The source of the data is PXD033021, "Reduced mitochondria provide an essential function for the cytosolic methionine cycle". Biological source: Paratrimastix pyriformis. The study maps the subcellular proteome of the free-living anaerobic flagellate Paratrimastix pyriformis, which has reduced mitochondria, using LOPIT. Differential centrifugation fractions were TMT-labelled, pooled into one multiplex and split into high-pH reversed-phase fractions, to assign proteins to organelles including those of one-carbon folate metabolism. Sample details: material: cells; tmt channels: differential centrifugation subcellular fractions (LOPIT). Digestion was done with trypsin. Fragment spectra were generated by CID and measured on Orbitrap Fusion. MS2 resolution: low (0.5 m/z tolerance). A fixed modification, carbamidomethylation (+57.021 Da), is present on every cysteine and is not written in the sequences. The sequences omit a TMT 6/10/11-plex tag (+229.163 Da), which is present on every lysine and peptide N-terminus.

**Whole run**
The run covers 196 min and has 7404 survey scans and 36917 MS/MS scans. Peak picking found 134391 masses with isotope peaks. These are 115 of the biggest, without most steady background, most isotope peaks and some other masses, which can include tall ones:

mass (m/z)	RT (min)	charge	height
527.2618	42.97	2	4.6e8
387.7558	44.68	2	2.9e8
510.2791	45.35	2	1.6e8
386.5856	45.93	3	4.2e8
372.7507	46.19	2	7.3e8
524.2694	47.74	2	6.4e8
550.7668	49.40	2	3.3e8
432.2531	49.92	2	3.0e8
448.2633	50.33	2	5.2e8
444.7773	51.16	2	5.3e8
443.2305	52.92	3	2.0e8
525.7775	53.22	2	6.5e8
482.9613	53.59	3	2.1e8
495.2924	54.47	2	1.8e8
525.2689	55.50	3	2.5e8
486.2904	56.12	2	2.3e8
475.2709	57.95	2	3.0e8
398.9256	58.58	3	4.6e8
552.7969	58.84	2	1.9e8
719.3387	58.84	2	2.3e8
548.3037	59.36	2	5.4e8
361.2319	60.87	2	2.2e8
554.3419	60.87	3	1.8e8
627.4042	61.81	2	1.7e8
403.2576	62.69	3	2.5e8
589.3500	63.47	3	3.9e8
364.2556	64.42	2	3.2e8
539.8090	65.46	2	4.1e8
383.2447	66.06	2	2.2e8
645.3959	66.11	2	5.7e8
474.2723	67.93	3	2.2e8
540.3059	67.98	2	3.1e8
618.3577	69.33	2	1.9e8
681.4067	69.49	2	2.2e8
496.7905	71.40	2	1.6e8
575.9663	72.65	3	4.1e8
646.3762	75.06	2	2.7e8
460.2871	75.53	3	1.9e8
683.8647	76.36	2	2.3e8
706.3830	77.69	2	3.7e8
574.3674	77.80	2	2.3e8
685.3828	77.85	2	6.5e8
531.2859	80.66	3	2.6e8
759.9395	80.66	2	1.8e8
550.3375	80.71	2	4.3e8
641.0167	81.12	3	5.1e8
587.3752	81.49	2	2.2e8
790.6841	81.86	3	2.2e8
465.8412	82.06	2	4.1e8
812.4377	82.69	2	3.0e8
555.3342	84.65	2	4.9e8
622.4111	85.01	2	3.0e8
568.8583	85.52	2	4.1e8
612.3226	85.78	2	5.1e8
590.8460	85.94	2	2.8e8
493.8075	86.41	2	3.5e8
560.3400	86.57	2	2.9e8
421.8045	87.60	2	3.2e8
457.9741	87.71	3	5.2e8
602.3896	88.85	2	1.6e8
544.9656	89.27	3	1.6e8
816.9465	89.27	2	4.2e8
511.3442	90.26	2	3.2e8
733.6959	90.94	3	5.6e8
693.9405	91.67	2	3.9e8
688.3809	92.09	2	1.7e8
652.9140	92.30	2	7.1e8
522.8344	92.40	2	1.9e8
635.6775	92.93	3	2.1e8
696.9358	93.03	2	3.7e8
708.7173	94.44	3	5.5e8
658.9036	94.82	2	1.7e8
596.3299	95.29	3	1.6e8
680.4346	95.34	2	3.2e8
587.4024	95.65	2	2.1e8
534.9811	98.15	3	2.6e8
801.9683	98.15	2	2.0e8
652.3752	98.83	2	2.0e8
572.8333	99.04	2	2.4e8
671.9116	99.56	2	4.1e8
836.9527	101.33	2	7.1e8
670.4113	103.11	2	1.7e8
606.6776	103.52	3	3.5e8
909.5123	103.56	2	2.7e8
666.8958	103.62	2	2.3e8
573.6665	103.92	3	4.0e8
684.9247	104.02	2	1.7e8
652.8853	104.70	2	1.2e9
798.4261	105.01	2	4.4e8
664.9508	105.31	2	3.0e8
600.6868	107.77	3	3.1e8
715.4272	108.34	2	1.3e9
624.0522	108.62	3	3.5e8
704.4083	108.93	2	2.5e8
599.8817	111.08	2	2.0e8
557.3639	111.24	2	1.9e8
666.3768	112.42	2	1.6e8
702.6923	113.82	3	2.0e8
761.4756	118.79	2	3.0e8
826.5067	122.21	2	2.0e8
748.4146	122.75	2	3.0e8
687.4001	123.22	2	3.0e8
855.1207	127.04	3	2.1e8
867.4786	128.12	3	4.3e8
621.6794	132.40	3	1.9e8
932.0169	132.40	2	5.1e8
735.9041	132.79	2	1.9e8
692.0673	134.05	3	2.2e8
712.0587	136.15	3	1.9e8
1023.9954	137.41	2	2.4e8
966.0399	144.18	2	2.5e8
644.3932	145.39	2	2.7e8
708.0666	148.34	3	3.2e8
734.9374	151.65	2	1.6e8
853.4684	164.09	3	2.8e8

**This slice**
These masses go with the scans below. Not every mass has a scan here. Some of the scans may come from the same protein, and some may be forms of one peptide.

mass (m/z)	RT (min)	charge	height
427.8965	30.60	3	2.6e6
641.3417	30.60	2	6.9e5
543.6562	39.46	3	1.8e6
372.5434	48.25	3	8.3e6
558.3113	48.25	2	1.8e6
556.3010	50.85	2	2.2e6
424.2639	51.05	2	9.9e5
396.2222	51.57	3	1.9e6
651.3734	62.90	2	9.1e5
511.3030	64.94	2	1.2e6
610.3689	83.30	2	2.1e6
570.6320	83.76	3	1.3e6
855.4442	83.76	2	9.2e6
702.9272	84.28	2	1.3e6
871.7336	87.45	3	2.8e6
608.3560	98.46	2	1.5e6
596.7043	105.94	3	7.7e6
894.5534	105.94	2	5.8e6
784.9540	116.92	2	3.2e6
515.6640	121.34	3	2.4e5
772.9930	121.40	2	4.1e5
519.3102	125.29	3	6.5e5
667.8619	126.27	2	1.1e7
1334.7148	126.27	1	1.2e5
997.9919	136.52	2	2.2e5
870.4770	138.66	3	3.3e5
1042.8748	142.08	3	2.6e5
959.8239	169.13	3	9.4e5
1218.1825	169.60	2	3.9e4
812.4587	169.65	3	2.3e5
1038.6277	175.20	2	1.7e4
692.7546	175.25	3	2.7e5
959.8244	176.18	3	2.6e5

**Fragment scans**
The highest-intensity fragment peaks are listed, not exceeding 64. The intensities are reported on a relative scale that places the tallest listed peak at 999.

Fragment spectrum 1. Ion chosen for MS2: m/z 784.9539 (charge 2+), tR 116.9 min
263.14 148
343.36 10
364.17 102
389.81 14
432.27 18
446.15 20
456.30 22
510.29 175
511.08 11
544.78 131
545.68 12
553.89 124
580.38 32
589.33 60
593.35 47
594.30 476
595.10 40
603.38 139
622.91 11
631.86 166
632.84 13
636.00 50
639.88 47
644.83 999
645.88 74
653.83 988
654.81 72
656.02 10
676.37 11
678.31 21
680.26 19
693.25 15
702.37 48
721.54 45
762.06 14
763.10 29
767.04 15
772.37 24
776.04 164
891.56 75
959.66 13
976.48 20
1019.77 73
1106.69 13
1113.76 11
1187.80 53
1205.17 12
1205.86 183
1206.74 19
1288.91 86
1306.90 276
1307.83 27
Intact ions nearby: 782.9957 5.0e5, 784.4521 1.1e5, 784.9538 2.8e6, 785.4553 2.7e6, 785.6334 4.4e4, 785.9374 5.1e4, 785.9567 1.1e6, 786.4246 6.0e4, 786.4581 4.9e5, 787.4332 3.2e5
What each peak is:
m/z 263.14: y2
m/z 364.17: y3
m/z 678.31: y6
m/z 456.30: b2
m/z 593.35: b3
m/z 721.54: b4
m/z 891.56: b6
m/z 1019.77: b7
m/z 510.29: b7^2+
m/z 1106.69: b8
m/z 553.89: b8^2+
m/z 1205.86: b9
m/z 603.38: b9^2+
m/z 1306.90: b10
m/z 653.83: b10^2+
m/z 1187.80: b9-H2O
m/z 594.30: b9-H2O^2+
m/z 1288.91: b10-H2O
m/z 644.83: b10-H2O^2+
m/z 776.04: p-H2O^2+
m/z 1206.74: b9 13C
m/z 1307.83: b10 13C
Matches:
1) LLHQGIQSVTPF (confidence 99%)

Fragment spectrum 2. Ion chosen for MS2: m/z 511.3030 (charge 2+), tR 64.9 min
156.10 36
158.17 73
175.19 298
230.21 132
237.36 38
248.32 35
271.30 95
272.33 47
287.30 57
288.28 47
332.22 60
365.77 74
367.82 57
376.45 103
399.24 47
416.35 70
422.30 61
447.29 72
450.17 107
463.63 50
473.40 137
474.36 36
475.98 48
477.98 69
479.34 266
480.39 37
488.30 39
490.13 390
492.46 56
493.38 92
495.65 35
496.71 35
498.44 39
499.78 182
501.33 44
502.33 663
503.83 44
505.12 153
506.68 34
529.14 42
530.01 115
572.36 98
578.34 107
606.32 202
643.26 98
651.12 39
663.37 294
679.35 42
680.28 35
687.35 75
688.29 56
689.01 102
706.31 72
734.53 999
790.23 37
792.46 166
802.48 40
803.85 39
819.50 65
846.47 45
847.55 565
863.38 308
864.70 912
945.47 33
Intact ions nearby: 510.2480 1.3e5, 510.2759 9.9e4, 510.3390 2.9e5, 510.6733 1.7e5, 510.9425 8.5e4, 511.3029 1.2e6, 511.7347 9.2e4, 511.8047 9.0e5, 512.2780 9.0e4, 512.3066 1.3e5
What each peak is:
m/z 175.19: y1
m/z 416.35: y4
m/z 572.36: y6
m/z 287.30: b1
m/z 450.17: b2
m/z 606.32: b4
m/z 663.37: b5
m/z 734.53: b6
m/z 847.55: b7
m/z 158.17: y1-NH3
m/z 271.30: y2-NH3
m/z 399.24: y4-NH3
m/z 422.30: a2
m/z 479.34: a3
m/z 578.34: a4
m/z 819.50: a7
m/z 502.33: p-H2O^2+
Matches:
1) GYGVGALR (confidence 80%)
2) something unlisted (confidence 20%)

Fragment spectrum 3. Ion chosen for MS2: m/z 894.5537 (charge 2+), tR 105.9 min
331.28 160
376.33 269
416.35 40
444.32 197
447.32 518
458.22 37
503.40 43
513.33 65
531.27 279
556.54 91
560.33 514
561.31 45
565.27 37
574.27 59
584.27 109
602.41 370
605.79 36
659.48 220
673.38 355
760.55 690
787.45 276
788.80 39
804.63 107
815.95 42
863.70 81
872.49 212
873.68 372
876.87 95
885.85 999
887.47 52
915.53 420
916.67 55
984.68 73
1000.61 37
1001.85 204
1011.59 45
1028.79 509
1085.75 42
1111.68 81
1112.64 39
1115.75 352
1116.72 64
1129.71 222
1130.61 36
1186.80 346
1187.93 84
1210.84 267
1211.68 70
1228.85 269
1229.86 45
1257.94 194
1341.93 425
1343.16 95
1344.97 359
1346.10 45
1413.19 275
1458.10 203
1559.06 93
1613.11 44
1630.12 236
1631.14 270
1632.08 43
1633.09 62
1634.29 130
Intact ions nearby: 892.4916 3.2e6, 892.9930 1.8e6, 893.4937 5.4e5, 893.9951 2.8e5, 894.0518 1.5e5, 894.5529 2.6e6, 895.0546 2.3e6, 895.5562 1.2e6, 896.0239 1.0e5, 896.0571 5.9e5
What each peak is:
m/z 376.33: y1
m/z 447.32: y2
m/z 560.33: y3
m/z 659.48: y4
m/z 760.55: y5
m/z 873.68: y6
m/z 1001.85: y7
m/z 1115.75: y8
m/z 1186.80: y9
m/z 1257.94: y10
m/z 1344.97: y11
m/z 1458.10: y12
m/z 331.28: b1
m/z 444.32: b2
m/z 531.27: b3
m/z 602.41: b4
m/z 673.38: b5
m/z 787.45: b6
m/z 915.53: b7
m/z 1028.79: b8
m/z 1129.71: b9
m/z 1228.85: b10
m/z 1341.93: b11
m/z 984.68: y7-NH3
m/z 513.33: b3-H2O
m/z 584.27: b4-H2O
m/z 1011.59: b8-NH3
m/z 1111.68: b9-H2O
m/z 1210.84: b10-H2O
m/z 416.35: a2
m/z 503.40: a3
m/z 887.47: a7
m/z 1000.61: a8
m/z 885.85: p-H2O^2+
m/z 561.31: y3 13C
m/z 916.67: b7 13C
m/z 1116.72: y8 13C
m/z 1130.61: b9 13C
m/z 1187.93: y9 13C
m/z 1229.86: b10 13C
m/z 1346.10: y11 13C
Matches:
1) TLSAANQITVIAK (confidence 99%)

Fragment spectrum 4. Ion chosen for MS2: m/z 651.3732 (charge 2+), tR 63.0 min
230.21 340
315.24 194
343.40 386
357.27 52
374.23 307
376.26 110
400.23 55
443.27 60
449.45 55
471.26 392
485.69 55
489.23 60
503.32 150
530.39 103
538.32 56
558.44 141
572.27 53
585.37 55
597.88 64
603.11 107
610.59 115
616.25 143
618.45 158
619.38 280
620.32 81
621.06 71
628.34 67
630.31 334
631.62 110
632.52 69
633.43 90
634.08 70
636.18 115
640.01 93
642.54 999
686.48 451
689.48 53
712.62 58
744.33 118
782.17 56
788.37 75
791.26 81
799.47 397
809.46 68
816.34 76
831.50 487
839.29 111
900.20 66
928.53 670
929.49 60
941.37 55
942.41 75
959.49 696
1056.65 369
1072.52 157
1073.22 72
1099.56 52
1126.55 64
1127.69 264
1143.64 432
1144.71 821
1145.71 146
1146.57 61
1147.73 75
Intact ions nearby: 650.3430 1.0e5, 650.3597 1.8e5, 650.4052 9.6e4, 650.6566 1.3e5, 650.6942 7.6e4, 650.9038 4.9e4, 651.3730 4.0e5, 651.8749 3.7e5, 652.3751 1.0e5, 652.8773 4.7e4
What each peak is:
m/z 374.23: y3
m/z 503.32: y4
m/z 616.25: y5
m/z 744.33: y6
m/z 831.50: y7
m/z 959.49: y8
m/z 343.40: b1
m/z 471.26: b2
m/z 558.44: b3
m/z 686.48: b4
m/z 799.47: b5
m/z 928.53: b6
m/z 1056.65: b7
m/z 1127.69: b8
m/z 357.27: y3-NH3
m/z 942.41: y8-NH3
m/z 315.24: a1
m/z 443.27: a2
m/z 530.39: a3
m/z 642.54: p-H2O^2+
m/z 929.49: b6 13C
Matches:
1) LQSQLEQAR (confidence 99%)

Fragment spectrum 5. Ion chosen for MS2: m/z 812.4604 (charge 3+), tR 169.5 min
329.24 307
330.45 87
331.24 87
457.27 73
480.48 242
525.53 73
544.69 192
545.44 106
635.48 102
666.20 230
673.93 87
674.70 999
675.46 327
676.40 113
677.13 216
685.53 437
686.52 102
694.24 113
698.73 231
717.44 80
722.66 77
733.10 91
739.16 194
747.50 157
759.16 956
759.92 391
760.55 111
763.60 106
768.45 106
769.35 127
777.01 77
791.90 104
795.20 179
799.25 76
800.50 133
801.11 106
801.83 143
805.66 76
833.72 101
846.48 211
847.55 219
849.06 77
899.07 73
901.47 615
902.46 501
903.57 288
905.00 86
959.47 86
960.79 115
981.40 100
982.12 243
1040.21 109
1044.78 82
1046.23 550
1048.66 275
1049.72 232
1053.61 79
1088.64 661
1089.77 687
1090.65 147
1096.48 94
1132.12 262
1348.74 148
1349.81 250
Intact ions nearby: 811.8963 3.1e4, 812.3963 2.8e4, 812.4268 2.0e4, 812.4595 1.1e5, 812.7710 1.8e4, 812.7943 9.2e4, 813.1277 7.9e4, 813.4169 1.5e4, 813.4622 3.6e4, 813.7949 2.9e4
What each peak is:
m/z 717.44: y6
m/z 901.47: y8
m/z 1048.66: y9
m/z 674.70: y12^2+
m/z 739.16: y13^2+
m/z 747.50: b5
m/z 846.48: b6
m/z 959.47: b7
m/z 1088.64: b8
m/z 685.53: b11-H2O^2+
m/z 759.16: b12-H2O^2+
m/z 1049.72: y9 13C
Matches:
1) ALYGIVLEPTTFPSCLLGVR (confidence 85%)
2) something unlisted (confidence 15%)

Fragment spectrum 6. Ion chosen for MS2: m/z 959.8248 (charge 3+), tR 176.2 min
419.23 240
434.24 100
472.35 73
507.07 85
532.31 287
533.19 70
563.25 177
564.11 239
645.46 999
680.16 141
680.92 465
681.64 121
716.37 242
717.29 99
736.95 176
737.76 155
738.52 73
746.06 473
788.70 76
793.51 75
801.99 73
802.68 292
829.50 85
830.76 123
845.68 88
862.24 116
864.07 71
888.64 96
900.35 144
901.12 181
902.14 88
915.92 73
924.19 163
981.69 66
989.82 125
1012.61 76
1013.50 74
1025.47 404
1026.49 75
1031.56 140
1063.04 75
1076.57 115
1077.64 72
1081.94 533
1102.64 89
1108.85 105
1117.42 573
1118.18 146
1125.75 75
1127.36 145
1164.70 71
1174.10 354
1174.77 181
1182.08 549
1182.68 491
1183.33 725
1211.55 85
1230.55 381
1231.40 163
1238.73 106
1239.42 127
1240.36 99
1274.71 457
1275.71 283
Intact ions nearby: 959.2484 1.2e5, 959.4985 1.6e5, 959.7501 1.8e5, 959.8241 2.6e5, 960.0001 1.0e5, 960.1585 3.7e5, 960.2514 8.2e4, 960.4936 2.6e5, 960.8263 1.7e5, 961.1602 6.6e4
What each peak is:
m/z 419.23: y3
m/z 532.31: y4
m/z 645.46: y5
m/z 716.37: y6
m/z 829.50: y7
m/z 1031.56: y9
m/z 1102.64: y10
m/z 1274.71: y12
m/z 1076.57: b8
m/z 746.06: b13^2+
m/z 802.68: b14^2+
m/z 888.64: b16^2+
m/z 924.19: b17^2+
m/z 989.82: b18^2+
m/z 1025.47: b19^2+
m/z 1081.94: b20^2+
m/z 1117.42: b21^2+
m/z 1230.55: b23^2+
m/z 864.07: y17-H2O^2+
m/z 736.95: b13-H2O^2+
m/z 793.51: b14-H2O^2+
m/z 1164.70: b22-H2O^2+
m/z 533.19: y4 13C
m/z 717.29: y6 13C
m/z 1077.64: b8 13C
m/z 1275.71: y12 13C
Matches:
1) LMATN(deam)TTLGADNGIGDAMALAILEDR (confidence 50%)
2) LMATNTTLGADN(deam)GIGDAMALAILEDR (confidence 30%)
3) something unlisted (confidence 20%)
Too few site-determining ions to place the modification firmly.

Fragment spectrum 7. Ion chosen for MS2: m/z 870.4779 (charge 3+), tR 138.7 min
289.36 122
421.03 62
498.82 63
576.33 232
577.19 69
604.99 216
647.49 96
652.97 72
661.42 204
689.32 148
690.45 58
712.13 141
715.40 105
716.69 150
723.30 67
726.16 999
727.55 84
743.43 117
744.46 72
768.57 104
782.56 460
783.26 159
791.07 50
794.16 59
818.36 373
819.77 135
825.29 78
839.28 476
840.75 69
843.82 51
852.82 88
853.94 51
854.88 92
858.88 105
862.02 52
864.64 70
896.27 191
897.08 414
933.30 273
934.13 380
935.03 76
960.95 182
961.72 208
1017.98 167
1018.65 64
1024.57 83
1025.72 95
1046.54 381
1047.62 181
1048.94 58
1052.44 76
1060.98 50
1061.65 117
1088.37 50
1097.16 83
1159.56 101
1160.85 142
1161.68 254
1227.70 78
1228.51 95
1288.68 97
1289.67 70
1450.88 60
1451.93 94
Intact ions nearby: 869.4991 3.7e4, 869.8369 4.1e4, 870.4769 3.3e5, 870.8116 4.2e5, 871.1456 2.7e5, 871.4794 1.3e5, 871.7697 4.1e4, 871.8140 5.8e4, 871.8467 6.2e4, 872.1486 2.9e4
What each peak is:
m/z 576.33: y5
m/z 689.32: y6
m/z 818.36: y7
m/z 933.30: y8
m/z 1046.54: y9
m/z 1159.56: y10
m/z 1288.68: y11
m/z 934.13: y17^2+
m/z 743.43: b4
m/z 840.75: b5
m/z 421.03: b5^2+
m/z 1024.57: b7
m/z 604.99: b9^2+
m/z 661.42: b10^2+
m/z 1450.88: b11
m/z 726.16: b11^2+
m/z 782.56: b12^2+
m/z 839.28: b13^2+
m/z 960.95: b15^2+
m/z 1017.98: b16^2+
m/z 1060.98: b17^2+
m/z 715.40: a4
m/z 864.64: p-H2O^3+
m/z 577.19: y5 13C
m/z 690.45: y6 13C
m/z 744.46: b4 13C
m/z 1047.62: y9 13C
m/z 1289.67: y11 13C
Matches:
1) FRPIPPSPSLEILDELSAENR (confidence 99%)

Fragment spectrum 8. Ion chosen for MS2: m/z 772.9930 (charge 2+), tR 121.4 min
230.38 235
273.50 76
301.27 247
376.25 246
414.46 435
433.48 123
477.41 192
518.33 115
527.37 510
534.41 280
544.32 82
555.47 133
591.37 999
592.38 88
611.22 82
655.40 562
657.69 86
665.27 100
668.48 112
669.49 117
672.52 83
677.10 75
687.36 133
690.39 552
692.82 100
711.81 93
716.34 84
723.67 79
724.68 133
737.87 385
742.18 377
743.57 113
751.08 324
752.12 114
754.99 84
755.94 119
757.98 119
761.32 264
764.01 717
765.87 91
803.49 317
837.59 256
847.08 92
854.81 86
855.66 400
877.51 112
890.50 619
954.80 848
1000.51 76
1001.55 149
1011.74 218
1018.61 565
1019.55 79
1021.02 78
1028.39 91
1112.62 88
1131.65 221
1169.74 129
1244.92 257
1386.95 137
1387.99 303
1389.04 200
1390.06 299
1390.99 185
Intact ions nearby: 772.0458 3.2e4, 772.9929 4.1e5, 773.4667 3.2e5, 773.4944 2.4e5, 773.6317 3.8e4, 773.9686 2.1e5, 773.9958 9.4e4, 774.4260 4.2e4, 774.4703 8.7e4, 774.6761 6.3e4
What each peak is:
m/z 376.25: y1
m/z 477.41: y2
m/z 534.41: y3
m/z 591.37: y4
m/z 690.39: y5
m/z 803.49: y6
m/z 890.50: y7
m/z 1018.61: y8
m/z 1131.65: y9
m/z 1244.92: y10
m/z 301.27: b1
m/z 414.46: b2
m/z 527.37: b3
m/z 655.40: b4
m/z 855.66: b6
m/z 954.80: b7
m/z 1011.74: b8
m/z 1169.74: b10
m/z 672.52: y5-H2O
m/z 1000.51: y8-H2O
m/z 1001.55: y8-NH3
m/z 837.59: b6-H2O
m/z 273.50: a1
m/z 764.01: p-H2O^2+
m/z 592.38: y4 13C
m/z 1019.55: y8 13C
Matches:
1) ALLQSLVGGTK (confidence 99%)

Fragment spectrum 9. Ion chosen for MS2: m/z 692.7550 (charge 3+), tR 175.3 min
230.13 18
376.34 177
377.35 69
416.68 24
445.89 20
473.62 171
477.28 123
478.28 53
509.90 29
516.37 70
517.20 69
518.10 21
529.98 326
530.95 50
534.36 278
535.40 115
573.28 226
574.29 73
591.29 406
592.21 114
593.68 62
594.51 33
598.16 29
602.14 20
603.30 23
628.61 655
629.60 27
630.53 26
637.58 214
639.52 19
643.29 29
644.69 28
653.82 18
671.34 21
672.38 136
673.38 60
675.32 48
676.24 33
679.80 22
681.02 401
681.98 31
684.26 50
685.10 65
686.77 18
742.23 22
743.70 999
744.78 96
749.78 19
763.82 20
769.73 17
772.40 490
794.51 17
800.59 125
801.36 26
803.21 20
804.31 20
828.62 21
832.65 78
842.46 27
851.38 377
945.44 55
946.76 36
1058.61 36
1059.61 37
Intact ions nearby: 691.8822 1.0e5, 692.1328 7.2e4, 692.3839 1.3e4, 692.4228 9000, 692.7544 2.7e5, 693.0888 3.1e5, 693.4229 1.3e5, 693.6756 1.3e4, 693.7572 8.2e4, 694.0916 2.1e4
Compared with scan 8, the neutral mass is about 531.27 Da heavier. The peaks in common include that scan's y1, y2, y3 and y4. Moved by the same mass: scan 8's b1 to 832.65 (b6 here), b2 to 945.44 (b7 here), b3 to 1058.61 (b8 here).
What each peak is:
m/z 376.34: y1
m/z 477.28: y2
m/z 534.36: y3
m/z 591.29: y4
m/z 509.90: y8^2+
m/z 832.65: b6
m/z 945.44: b7
m/z 473.62: b7^2+
m/z 1058.61: b8
m/z 529.98: b8^2+
m/z 637.58: b10^2+
m/z 743.70: b12^2+
m/z 772.40: b13^2+
m/z 800.59: b14^2+
m/z 851.38: b15^2+
m/z 516.37: y3-H2O
m/z 573.28: y4-H2O
m/z 672.38: y5-H2O
m/z 628.61: b10-H2O^2+
m/z 478.28: y2 13C
m/z 535.40: y3 13C
m/z 592.21: y4 13C
Matches:
1) SVTPFALLQSLVGGTK (confidence 99%)

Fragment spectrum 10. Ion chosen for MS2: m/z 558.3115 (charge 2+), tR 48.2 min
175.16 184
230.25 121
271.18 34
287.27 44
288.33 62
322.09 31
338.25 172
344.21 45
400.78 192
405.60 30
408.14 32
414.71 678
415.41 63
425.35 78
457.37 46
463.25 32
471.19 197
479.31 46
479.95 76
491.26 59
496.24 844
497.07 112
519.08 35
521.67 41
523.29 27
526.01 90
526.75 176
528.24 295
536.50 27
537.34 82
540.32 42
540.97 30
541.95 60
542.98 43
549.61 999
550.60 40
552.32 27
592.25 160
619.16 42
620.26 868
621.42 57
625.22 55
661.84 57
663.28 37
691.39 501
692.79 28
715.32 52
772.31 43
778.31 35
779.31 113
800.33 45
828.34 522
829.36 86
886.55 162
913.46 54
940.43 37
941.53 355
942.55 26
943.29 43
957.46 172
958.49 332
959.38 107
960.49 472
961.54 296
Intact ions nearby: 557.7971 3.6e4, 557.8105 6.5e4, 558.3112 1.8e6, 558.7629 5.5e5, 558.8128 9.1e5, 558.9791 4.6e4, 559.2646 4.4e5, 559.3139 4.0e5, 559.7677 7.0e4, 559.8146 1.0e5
What each peak is:
m/z 175.16: y1
m/z 425.35: y3
m/z 496.24: y4
m/z 625.22: y5
m/z 772.31: y6
m/z 829.36: y7
m/z 287.27: b1
m/z 344.21: b2
m/z 491.26: b3
m/z 620.26: b4
m/z 691.39: b5
m/z 828.34: b6
m/z 414.71: b6^2+
m/z 941.53: b7
m/z 471.19: b7^2+
m/z 271.18: y2-NH3
m/z 408.14: y3-NH3
m/z 479.31: y4-NH3
m/z 463.25: a3
m/z 592.25: a4
m/z 663.28: a5
m/z 800.33: a6
m/z 913.46: a7
m/z 549.61: p-H2O^2+
m/z 497.07: y4 13C
m/z 621.42: b4 13C
m/z 942.55: b7 13C
Matches:
1) GGFEAHIR (confidence 99%)

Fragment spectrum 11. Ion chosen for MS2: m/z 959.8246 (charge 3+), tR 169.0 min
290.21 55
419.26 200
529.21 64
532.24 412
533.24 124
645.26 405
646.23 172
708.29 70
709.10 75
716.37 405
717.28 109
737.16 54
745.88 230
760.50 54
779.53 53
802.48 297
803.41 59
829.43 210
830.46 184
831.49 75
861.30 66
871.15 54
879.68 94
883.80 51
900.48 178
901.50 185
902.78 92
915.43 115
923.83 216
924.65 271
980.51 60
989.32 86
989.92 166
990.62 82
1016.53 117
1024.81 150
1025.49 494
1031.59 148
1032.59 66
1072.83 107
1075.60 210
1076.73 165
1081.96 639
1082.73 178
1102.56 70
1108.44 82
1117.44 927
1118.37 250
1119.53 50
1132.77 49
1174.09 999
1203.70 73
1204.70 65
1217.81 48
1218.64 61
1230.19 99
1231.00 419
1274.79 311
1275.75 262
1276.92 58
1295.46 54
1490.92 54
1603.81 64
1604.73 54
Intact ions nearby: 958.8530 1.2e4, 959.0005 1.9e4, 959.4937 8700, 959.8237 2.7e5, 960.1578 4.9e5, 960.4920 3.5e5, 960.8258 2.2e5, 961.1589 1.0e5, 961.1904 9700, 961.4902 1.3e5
What each peak is:
m/z 290.21: y2
m/z 419.26: y3
m/z 532.24: y4
m/z 645.26: y5
m/z 716.37: y6
m/z 829.43: y7
m/z 900.48: y8
m/z 1031.59: y9
m/z 1102.56: y10
m/z 1274.79: y12
m/z 760.50: b5
m/z 861.30: b6
m/z 1075.60: b8
m/z 1132.77: b9
m/z 1203.70: b10
m/z 745.88: b13^2+
m/z 1603.81: b14
m/z 802.48: b14^2+
m/z 923.83: b17^2+
m/z 989.92: b18^2+
m/z 1025.49: b19^2+
m/z 1081.96: b20^2+
m/z 1117.44: b21^2+
m/z 1174.09: b22^2+
m/z 1230.19: b23^2+
m/z 879.68: b16-H2O^2+
m/z 980.51: b18-H2O^2+
m/z 915.43: b17-H2O^2+ or b17-NH3^2+
m/z 533.24: y4 13C
m/z 646.23: y5 13C
m/z 717.28: y6 13C
m/z 1032.59: y9 13C
m/z 1076.73: b8 13C
m/z 1204.70: b10 13C
m/z 1275.75: y12 13C
m/z 1604.73: b14 13C
Matches:
1) LMATNTTLGADN(deam)GIGDAMALAILEDR (confidence 90%)

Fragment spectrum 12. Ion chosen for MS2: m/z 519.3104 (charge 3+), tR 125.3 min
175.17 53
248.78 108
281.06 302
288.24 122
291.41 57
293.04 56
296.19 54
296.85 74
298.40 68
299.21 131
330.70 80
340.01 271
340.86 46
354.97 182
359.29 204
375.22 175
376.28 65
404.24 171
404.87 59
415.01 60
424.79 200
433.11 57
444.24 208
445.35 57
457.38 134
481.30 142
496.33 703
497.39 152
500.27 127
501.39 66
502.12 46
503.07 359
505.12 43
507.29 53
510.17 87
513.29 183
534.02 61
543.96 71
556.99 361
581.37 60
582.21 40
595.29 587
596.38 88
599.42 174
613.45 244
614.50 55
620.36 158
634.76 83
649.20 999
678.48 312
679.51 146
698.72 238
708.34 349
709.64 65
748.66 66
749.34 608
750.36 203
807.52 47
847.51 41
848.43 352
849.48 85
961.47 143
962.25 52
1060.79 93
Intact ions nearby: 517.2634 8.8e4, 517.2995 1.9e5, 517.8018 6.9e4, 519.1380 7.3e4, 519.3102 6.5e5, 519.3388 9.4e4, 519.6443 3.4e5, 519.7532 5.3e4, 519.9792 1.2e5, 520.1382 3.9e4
What each peak is:
m/z 175.17: y1
m/z 288.24: y2
m/z 359.29: y3
m/z 496.33: y4
m/z 248.78: y4^2+
m/z 595.29: y5
m/z 708.34: y6
m/z 354.97: y6^2+
m/z 807.52: y7
m/z 404.24: y7^2+
m/z 457.38: b3
m/z 620.36: b4
m/z 749.34: b5
m/z 375.22: b5^2+
m/z 848.43: b6
m/z 424.79: b6^2+
m/z 961.47: b7
m/z 481.30: b7^2+
m/z 599.42: b9^2+
m/z 634.76: b10^2+
m/z 513.29: p-H2O^3+
m/z 497.39: y4 13C
m/z 596.38: y5 13C
m/z 750.36: b5 13C
m/z 849.48: b6 13C
Matches:
1) GGIYEVLVHALR (confidence 99%)

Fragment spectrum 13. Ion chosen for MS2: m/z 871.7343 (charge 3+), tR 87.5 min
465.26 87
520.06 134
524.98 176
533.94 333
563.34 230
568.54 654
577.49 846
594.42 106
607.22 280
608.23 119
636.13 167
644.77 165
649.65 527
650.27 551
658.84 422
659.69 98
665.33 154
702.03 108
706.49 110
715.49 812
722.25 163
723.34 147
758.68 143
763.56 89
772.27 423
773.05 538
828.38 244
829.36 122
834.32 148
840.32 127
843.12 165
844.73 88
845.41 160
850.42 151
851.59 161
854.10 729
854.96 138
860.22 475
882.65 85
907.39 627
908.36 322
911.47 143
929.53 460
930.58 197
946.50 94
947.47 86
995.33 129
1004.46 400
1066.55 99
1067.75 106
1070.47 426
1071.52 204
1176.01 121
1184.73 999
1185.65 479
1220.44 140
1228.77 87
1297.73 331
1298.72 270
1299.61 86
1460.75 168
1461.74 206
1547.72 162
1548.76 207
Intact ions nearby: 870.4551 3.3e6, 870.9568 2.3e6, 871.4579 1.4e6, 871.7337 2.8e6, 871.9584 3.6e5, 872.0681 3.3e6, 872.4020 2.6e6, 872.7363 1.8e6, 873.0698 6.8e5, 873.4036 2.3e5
What each peak is:
m/z 607.22: y5
m/z 722.25: y6
m/z 850.42: y7
m/z 907.39: y8
m/z 1070.47: y9
m/z 1297.73: y11
m/z 649.65: y11^2+
m/z 1460.75: y12
m/z 1547.72: y13
m/z 843.12: y14^2+
m/z 1067.75: y18^2+
m/z 594.42: b3
m/z 665.33: b4
m/z 828.38: b5
m/z 929.53: b6
m/z 1066.55: b7
m/z 533.94: b7^2+
m/z 577.49: b8^2+
m/z 658.84: b9^2+
m/z 715.49: b10^2+
m/z 772.27: b11^2+
m/z 854.10: b12^2+
m/z 882.65: b13^2+
m/z 946.50: b14^2+
m/z 1184.73: b18^2+
m/z 1220.44: b19^2+
m/z 911.47: b6-H2O
m/z 763.56: b11-H2O^2+
m/z 608.23: y5 13C
m/z 829.36: b5 13C
m/z 908.36: y8 13C
m/z 930.58: b6 13C
m/z 1071.52: y9 13C
m/z 1298.72: y11 13C
Matches:
1) SYNAYTHSYLNYGQDTMEAR (confidence 99%)

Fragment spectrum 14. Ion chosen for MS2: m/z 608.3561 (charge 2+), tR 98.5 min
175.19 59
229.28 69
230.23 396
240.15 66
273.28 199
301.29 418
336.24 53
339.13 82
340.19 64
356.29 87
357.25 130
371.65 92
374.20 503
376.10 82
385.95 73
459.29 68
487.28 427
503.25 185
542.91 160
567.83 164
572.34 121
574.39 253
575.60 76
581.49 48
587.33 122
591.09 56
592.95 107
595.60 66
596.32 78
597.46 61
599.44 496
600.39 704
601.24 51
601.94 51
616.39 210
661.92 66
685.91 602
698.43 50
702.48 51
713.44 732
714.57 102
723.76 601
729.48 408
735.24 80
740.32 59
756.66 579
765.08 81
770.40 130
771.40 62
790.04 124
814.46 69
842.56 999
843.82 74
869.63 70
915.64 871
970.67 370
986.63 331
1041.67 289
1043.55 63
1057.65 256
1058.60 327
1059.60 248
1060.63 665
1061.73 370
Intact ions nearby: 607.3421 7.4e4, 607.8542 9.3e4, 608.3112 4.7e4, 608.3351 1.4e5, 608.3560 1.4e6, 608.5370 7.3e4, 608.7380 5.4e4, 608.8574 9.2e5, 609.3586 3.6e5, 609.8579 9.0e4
What each peak is:
m/z 175.19: y1
m/z 374.20: y3
m/z 503.25: y4
m/z 616.39: y5
m/z 729.48: y6
m/z 915.64: y7
m/z 301.29: b1
m/z 487.28: b2
m/z 600.39: b3
m/z 713.44: b4
m/z 842.56: b5
m/z 970.67: b6
m/z 1041.67: b7
m/z 229.28: y2-NH3
m/z 356.29: y3-H2O
m/z 357.25: y3-NH3
m/z 273.28: a1
m/z 459.29: a2
m/z 572.34: a3
m/z 814.46: a5
m/z 599.44: p-H2O^2+
m/z 601.24: b3 13C
m/z 714.57: b4 13C
Matches:
1) AWLLEQAR (confidence 99%)

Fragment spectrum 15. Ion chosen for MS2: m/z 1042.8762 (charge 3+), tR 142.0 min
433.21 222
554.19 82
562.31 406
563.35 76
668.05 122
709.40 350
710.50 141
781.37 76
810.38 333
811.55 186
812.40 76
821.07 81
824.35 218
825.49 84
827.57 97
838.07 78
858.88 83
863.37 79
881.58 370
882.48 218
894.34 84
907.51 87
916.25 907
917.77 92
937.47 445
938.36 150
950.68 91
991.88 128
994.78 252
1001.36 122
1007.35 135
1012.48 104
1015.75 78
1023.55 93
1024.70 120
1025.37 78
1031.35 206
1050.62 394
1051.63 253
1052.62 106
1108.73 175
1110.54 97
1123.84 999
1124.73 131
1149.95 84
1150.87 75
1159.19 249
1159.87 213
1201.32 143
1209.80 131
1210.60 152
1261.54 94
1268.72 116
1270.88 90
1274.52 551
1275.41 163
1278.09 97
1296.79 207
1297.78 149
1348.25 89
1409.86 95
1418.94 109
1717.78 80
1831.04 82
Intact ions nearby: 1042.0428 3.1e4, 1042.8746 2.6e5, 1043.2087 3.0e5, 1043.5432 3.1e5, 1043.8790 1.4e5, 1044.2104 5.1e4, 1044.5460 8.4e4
What each peak is:
m/z 433.21: y2
m/z 562.31: y3
m/z 709.40: y4
m/z 810.38: y5
m/z 881.58: y6
m/z 994.78: y7
m/z 1108.73: y8
m/z 1296.79: y10
m/z 1409.86: y11
m/z 824.35: b6
m/z 937.47: b7
m/z 1050.62: b8
m/z 1270.88: b10
m/z 1717.78: b14
m/z 1831.04: b15
m/z 916.25: b15^2+
m/z 1123.84: b19^2+
m/z 1159.19: b20^2+
m/z 863.37: y6-H2O
m/z 950.68: b16-H2O^2+
m/z 1274.52: b22-H2O^2+
m/z 1209.80: y9 or b21^2+
m/z 563.35: y3 13C
m/z 710.50: y4 13C
m/z 811.55: y5 13C
m/z 825.49: b6 13C
m/z 882.48: y6 13C
m/z 938.36: b7 13C
m/z 1051.63: b8 13C
m/z 1297.78: y10 13C
Matches:
1) VTSGSYLIGYM(ox)DGQLSTNLATFEGK (confidence 99%)

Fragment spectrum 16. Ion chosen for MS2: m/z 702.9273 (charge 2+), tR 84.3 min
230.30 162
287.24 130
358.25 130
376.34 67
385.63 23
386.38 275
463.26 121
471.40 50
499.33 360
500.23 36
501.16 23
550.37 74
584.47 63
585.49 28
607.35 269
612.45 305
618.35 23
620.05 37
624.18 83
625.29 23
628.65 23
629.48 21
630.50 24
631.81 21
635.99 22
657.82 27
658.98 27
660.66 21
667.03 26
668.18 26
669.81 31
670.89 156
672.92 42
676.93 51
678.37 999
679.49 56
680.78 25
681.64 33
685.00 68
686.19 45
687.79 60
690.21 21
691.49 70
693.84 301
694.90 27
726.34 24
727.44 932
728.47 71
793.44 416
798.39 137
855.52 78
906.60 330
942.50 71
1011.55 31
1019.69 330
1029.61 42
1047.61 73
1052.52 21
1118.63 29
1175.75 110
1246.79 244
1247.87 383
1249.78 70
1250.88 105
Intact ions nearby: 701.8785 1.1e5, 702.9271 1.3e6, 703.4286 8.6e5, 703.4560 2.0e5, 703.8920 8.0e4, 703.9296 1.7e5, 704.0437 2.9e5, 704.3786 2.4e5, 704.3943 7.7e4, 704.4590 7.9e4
What each peak is:
m/z 376.34: y1
m/z 463.26: y2
m/z 550.37: y3
m/z 607.35: y4
m/z 678.37: y5
m/z 793.44: y6
m/z 906.60: y7
m/z 1019.69: y8
m/z 1118.63: y9
m/z 287.24: b1
m/z 386.38: b2
m/z 499.33: b3
m/z 612.45: b4
m/z 727.44: b5
m/z 798.39: b6
m/z 855.52: b7
m/z 942.50: b8
m/z 1029.61: b9
m/z 1011.55: b9-H2O
m/z 471.40: a3
m/z 584.47: a4
m/z 358.25: a2 or y1-H2O
m/z 693.84: p-H2O^2+
m/z 500.23: b3 13C
m/z 679.49: y5 13C
m/z 728.47: b5 13C
Matches:
1) GVLIDAGSSK (confidence 99%)

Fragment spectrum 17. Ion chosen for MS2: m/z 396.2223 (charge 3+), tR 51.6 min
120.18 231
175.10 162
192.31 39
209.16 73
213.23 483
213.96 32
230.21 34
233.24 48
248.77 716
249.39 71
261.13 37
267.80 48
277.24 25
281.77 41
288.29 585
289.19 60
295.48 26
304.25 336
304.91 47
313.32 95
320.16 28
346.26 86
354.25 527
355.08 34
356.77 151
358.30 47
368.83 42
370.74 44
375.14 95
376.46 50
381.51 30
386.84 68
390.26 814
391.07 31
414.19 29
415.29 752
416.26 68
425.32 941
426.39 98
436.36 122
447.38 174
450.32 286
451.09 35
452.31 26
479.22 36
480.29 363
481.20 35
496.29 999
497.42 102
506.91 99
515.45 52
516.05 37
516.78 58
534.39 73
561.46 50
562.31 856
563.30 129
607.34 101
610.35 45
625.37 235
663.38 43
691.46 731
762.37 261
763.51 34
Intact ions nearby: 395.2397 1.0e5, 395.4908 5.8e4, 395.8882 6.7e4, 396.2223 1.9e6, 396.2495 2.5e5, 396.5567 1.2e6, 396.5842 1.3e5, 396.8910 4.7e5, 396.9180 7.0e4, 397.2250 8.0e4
Against scan 10, this peptide measures about 71.04 Da heavier. The peaks in common include scan 10's y1, y3, y4 and y5. Shifted by that mass, divided by the ion's charge: that scan's b1 to 358.30 (b2 here), b3 to 562.31 (b4 here), b4 to 691.46 (b5 here), b5 to 762.37 (b6 here), b6^2+ to 450.32 (b7^2+ here).
What each peak is:
m/z 175.10: y1
m/z 288.29: y2
m/z 425.32: y3
m/z 213.23: y3^2+
m/z 496.29: y4
m/z 248.77: y4^2+
m/z 625.37: y5
m/z 313.32: y5^2+
m/z 386.84: y6^2+
m/z 358.30: b2
m/z 562.31: b4
m/z 281.77: b4^2+
m/z 691.46: b5
m/z 346.26: b5^2+
m/z 762.37: b6
m/z 450.32: b7^2+
m/z 506.91: b8^2+
m/z 607.34: y5-H2O
m/z 415.29: b3 or y7^2+
m/z 390.26: p-H2O^3+
m/z 120.18: imm. F
m/z 426.39: y3 13C
m/z 497.42: y4 13C
m/z 563.30: b4 13C
m/z 763.51: b6 13C
Matches:
1) AGGFEAHIR (confidence 99%)

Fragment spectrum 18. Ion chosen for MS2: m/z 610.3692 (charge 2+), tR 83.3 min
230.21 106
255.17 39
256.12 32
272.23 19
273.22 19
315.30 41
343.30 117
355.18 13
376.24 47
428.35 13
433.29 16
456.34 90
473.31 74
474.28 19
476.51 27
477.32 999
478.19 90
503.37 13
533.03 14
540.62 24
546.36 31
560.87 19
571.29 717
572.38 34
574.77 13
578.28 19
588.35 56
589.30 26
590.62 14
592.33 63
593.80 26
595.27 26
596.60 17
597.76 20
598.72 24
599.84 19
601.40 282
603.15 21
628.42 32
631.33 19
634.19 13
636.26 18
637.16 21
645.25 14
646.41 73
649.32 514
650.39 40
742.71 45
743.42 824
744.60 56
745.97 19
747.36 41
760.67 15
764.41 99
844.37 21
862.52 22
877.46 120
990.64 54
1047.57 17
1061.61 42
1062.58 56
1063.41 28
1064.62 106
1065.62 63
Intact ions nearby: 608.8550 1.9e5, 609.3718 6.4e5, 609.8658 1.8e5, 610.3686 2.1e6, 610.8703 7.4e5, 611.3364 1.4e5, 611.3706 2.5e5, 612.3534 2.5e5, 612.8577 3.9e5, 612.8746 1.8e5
What each peak is:
m/z 376.24: y1
m/z 477.32: y2
m/z 592.33: y3
m/z 649.32: y4
m/z 764.41: y5
m/z 877.46: y6
m/z 343.30: b1
m/z 456.34: b2
m/z 571.29: b3
m/z 628.42: b4
m/z 743.42: b5
m/z 844.37: b6
m/z 747.36: y5-NH3
m/z 315.30: a1
m/z 601.40: p-H2O^2+
m/z 478.19: y2 13C
m/z 572.38: b3 13C
m/z 650.39: y4 13C
m/z 744.60: b5 13C
Matches:
1) LLDGN(deam)TK (confidence 99%)

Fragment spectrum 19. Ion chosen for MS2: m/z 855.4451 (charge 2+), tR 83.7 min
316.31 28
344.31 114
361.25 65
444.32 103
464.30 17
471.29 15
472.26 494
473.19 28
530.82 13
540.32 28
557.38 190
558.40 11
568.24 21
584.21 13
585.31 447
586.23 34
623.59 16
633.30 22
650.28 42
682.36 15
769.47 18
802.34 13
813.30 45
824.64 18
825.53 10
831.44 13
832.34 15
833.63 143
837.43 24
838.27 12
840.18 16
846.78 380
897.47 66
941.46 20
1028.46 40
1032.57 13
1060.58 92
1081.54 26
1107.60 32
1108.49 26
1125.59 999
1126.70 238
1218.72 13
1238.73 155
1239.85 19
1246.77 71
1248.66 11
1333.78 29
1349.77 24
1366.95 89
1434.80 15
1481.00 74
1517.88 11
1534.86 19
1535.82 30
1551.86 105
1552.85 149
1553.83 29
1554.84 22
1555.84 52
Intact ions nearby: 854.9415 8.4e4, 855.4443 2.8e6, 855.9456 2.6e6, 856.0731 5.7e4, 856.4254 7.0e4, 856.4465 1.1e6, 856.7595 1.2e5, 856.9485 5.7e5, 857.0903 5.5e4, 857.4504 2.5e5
What each peak is:
m/z 464.30: y4
m/z 650.28: y5
m/z 813.30: y6
m/z 941.46: y7
m/z 1028.46: y8
m/z 1125.59: y9
m/z 1238.73: y10
m/z 1366.95: y11
m/z 344.31: b1
m/z 472.26: b2
m/z 585.31: b3
m/z 897.47: b6
m/z 1060.58: b7
m/z 1246.77: b8
m/z 1333.78: b9
m/z 1535.82: b11
m/z 633.30: y5-NH3
m/z 1107.60: y9-H2O
m/z 1349.77: y11-NH3
m/z 568.24: b3-NH3
m/z 316.31: a1
m/z 444.32: a2
m/z 557.38: a3
m/z 846.78: p-H2O^2+
m/z 473.19: b2 13C
m/z 586.23: b3 13C
m/z 1126.70: y9 13C
m/z 1239.85: y10 13C
Matches:
1) NQIPSQYWSTTR (confidence 99%)

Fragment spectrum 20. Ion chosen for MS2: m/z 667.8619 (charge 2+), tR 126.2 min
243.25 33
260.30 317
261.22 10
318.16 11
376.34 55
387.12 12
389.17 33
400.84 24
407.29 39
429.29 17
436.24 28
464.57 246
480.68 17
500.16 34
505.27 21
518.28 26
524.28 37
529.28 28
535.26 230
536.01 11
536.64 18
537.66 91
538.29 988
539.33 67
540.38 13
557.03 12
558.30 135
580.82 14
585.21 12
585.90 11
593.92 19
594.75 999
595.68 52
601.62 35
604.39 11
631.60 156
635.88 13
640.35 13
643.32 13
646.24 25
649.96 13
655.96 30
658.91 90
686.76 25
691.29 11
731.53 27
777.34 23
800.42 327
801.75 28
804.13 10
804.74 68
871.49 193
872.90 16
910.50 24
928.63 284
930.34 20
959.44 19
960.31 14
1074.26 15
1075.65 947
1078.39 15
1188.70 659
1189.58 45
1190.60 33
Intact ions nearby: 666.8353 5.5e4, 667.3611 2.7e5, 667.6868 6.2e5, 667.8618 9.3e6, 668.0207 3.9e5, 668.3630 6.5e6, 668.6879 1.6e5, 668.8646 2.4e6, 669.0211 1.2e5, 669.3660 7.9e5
What each peak is:
m/z 260.30: y2
m/z 407.29: y3
m/z 464.57: y4
m/z 535.26: y5
m/z 777.34: y7
m/z 558.30: b4
m/z 800.42: b6
m/z 871.49: b7
m/z 928.63: b8
m/z 1075.65: b9
m/z 1188.70: b10
m/z 243.25: y2-NH3
m/z 389.17: y3-H2O
m/z 518.28: y5-NH3
m/z 646.24: y6-H2O
m/z 910.50: b8-H2O
m/z 658.91: p-H2O^2+
m/z 1189.58: b10 13C
Matches:
1) GAAEIEAGFLQ (confidence 99%)

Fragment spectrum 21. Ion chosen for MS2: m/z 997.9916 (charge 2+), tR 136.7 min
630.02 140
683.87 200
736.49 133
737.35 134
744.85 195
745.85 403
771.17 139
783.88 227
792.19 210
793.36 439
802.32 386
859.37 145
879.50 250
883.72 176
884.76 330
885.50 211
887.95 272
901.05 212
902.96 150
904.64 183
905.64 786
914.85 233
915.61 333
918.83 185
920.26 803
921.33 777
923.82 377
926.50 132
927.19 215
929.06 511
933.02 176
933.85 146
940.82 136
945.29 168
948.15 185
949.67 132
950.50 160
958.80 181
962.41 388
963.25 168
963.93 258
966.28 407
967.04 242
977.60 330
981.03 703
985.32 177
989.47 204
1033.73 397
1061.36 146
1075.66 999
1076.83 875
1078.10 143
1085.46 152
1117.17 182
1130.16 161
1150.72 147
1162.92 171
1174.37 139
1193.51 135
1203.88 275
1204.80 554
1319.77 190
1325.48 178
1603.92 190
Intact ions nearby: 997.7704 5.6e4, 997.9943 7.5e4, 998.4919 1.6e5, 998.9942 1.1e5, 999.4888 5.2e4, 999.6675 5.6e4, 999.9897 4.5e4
What each peak is:
m/z 792.19: y8
m/z 920.26: y10
m/z 1033.73: y11
m/z 962.41: b7
m/z 1075.66: b8
m/z 1203.88: b10
m/z 963.25: b7 13C
Matches:
1) LMATNTTLGADNGIGDAM (confidence 35%)
2) something unlisted (confidence 65%)

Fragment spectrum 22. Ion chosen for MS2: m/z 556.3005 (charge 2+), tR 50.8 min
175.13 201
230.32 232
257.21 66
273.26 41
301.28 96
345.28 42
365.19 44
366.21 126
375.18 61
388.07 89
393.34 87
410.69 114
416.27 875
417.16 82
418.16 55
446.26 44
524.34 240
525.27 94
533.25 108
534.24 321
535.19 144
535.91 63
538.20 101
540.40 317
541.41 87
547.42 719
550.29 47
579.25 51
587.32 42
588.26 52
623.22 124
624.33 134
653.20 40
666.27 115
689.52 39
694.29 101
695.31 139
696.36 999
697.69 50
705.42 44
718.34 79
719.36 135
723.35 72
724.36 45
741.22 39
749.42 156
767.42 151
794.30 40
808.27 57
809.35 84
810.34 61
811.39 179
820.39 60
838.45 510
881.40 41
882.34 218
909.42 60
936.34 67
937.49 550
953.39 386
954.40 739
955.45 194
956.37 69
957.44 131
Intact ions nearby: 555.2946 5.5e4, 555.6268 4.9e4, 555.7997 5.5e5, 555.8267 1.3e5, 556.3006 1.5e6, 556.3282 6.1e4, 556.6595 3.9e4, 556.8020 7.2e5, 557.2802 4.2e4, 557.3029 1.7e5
What each peak is:
m/z 175.13: y1
m/z 345.28: y3
m/z 446.26: y4
m/z 533.25: y5
m/z 696.36: y6
m/z 811.39: y7
m/z 301.28: b1
m/z 416.27: b2
m/z 579.25: b3
m/z 666.27: b4
m/z 767.42: b5
m/z 838.45: b6
m/z 937.49: b7
m/z 257.21: y2-NH3
m/z 794.30: y7-NH3
m/z 749.42: b5-H2O
m/z 820.39: b6-H2O
m/z 273.26: a1
m/z 547.42: p-H2O^2+
m/z 417.16: b2 13C
Matches:
1) ADYSTAVR (confidence 99%)

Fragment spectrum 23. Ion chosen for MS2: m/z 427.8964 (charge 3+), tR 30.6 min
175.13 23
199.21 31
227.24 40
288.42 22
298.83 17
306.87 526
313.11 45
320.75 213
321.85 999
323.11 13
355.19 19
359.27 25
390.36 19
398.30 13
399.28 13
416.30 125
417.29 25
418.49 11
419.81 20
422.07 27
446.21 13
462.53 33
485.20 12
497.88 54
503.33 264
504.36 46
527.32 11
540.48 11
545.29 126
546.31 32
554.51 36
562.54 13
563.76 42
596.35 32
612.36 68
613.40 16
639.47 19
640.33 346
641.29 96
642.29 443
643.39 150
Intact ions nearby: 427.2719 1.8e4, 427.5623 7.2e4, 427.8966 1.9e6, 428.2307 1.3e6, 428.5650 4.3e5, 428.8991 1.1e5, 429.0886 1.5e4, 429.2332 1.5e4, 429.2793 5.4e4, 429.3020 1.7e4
What each peak is:
m/z 175.13: y1
m/z 416.30: y3
m/z 545.29: y4
m/z 642.29: y5
m/z 321.85: y5^2+
m/z 462.53: y8^2+
m/z 359.27: b1
m/z 503.33: b3
m/z 640.33: b4
m/z 320.75: b4^2+
m/z 497.88: b7^2+
m/z 554.51: b8^2+
m/z 417.29: y3 13C
m/z 504.36: b3 13C
m/z 546.31: y4 13C
m/z 641.29: b4 13C
m/z 643.39: y5 13C
Matches:
1) ESGHPEQIR (confidence 99%)

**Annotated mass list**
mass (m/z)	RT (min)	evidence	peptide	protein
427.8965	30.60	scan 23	ESGHPEQIR	Aminoacyl-histidine dipeptidase (A0ABQ8UIW2)
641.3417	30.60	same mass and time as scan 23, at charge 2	ESGHPEQIR	Aminoacyl-histidine dipeptidase (A0ABQ8UIW2)
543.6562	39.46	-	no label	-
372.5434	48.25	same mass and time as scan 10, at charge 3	GGFEAHIR	Aminoacyl-histidine dipeptidase (A0ABQ8UIW2)
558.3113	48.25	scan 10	GGFEAHIR	Aminoacyl-histidine dipeptidase (A0ABQ8UIW2)
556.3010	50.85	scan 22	ADYSTAVR	D-serine dehydratase (A0ABQ8UX33)
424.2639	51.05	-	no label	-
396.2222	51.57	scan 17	AGGFEAHIR	Aminoacyl-histidine dipeptidase (A0ABQ8UIW2)
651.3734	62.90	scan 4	LQSQLEQAR	D-serine dehydratase (A0ABQ8UX33)
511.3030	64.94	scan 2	GYGVGALR (uncertain)	D-serine dehydratase (A0ABQ8UX33), if the peptide is right
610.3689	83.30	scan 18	LLDGN(deam)TK	Aminoacyl-histidine dipeptidase (A0ABQ8UIW2)
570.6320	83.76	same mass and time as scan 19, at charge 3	NQIPSQYWSTTR	Ectonucleoside triphosphate diphosphohydrolase 3 (A0ABQ8U6D5)
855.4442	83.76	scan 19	NQIPSQYWSTTR	Ectonucleoside triphosphate diphosphohydrolase 3 (A0ABQ8U6D5)
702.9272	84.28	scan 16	GVLIDAGSSK	Ectonucleoside triphosphate diphosphohydrolase 3 (A0ABQ8U6D5)
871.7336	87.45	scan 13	SYNAYTHSYLNYGQDTMEAR	Ectonucleoside triphosphate diphosphohydrolase 3 (A0ABQ8U6D5)
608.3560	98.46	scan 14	AWLLEQAR	Aminoacyl-histidine dipeptidase (A0ABQ8UIW2)
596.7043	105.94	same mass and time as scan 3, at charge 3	TLSAANQITVIAK	Ectonucleoside triphosphate diphosphohydrolase 3 (A0ABQ8U6D5)
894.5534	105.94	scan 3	TLSAANQITVIAK	Ectonucleoside triphosphate diphosphohydrolase 3 (A0ABQ8U6D5)
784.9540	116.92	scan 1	LLHQGIQSVTPF	Aminoacyl-histidine dipeptidase (A0ABQ8UIW2)
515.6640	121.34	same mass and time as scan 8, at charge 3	ALLQSLVGGTK	Aminoacyl-histidine dipeptidase (A0ABQ8UIW2)
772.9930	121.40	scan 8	ALLQSLVGGTK	Aminoacyl-histidine dipeptidase (A0ABQ8UIW2)
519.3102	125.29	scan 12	GGIYEVLVHALR	D-serine dehydratase (A0ABQ8UX33)
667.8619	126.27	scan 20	GAAEIEAGFLQ	Aminoacyl-histidine dipeptidase (A0ABQ8UIW2)
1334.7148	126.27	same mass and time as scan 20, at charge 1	GAAEIEAGFLQ	Aminoacyl-histidine dipeptidase (A0ABQ8UIW2)
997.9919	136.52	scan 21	LMATNTTLGADNGIGDAM (only a guess)	Aminoacyl-histidine dipeptidase (A0ABQ8UIW2), if the peptide is right
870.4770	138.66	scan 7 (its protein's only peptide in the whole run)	FRPIPPSPSLEILDELSAENR	Uncharacterized protein (A0ABQ8UN84) (rests on one peptide)
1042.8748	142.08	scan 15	VTSGSYLIGYM(ox)DGQLSTNLATFEGK	Ectonucleoside triphosphate diphosphohydrolase 3 (A0ABQ8U6D5)
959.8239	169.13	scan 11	LMATNTTLGADN(deam)GIGDAMALAILEDR	Aminoacyl-histidine dipeptidase (A0ABQ8UIW2)
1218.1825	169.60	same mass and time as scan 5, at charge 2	ALYGIVLEPTTFPSCLLGVR	D-serine dehydratase (A0ABQ8UX33)
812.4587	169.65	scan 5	ALYGIVLEPTTFPSCLLGVR	D-serine dehydratase (A0ABQ8UX33)
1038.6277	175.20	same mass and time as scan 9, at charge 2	SVTPFALLQSLVGGTK	Aminoacyl-histidine dipeptidase (A0ABQ8UIW2)
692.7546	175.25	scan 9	SVTPFALLQSLVGGTK	Aminoacyl-histidine dipeptidase (A0ABQ8UIW2)
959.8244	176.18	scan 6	LMATN(deam)TTLGADNGIGDAMALAILEDR (site uncertain)	Aminoacyl-histidine dipeptidase (A0ABQ8UIW2)

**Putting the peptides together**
- Scans 1, 6, 8, 9, 10, 11, 14, 17, 18, 20 and 23: 10 peptides of Aminoacyl-histidine dipeptidase (PAPYR_4967, A0ABQ8UIW2). These scans cover residues 31-47, 106-138, 159-169, 189-197 and 240-262 of its 497 residues. Scan 21 may belong here too.
- Scans 3, 13, 15, 16 and 19: 5 peptides of Ectonucleoside triphosphate diphosphohydrolase 3 (PAPYR_10223, A0ABQ8U6D5). These scans cover residues 23-32, 89-100, 111-123, 206-225 and 453-477 of its 716 residues.
- Scans 4, 5, 12 and 22: 4 peptides of D-serine dehydratase (PAPYR_1304, A0ABQ8UX33). These scans cover residues 84-95, 182-189, 225-233 and 268-287 of its 452 residues. Scan 2 may belong here too.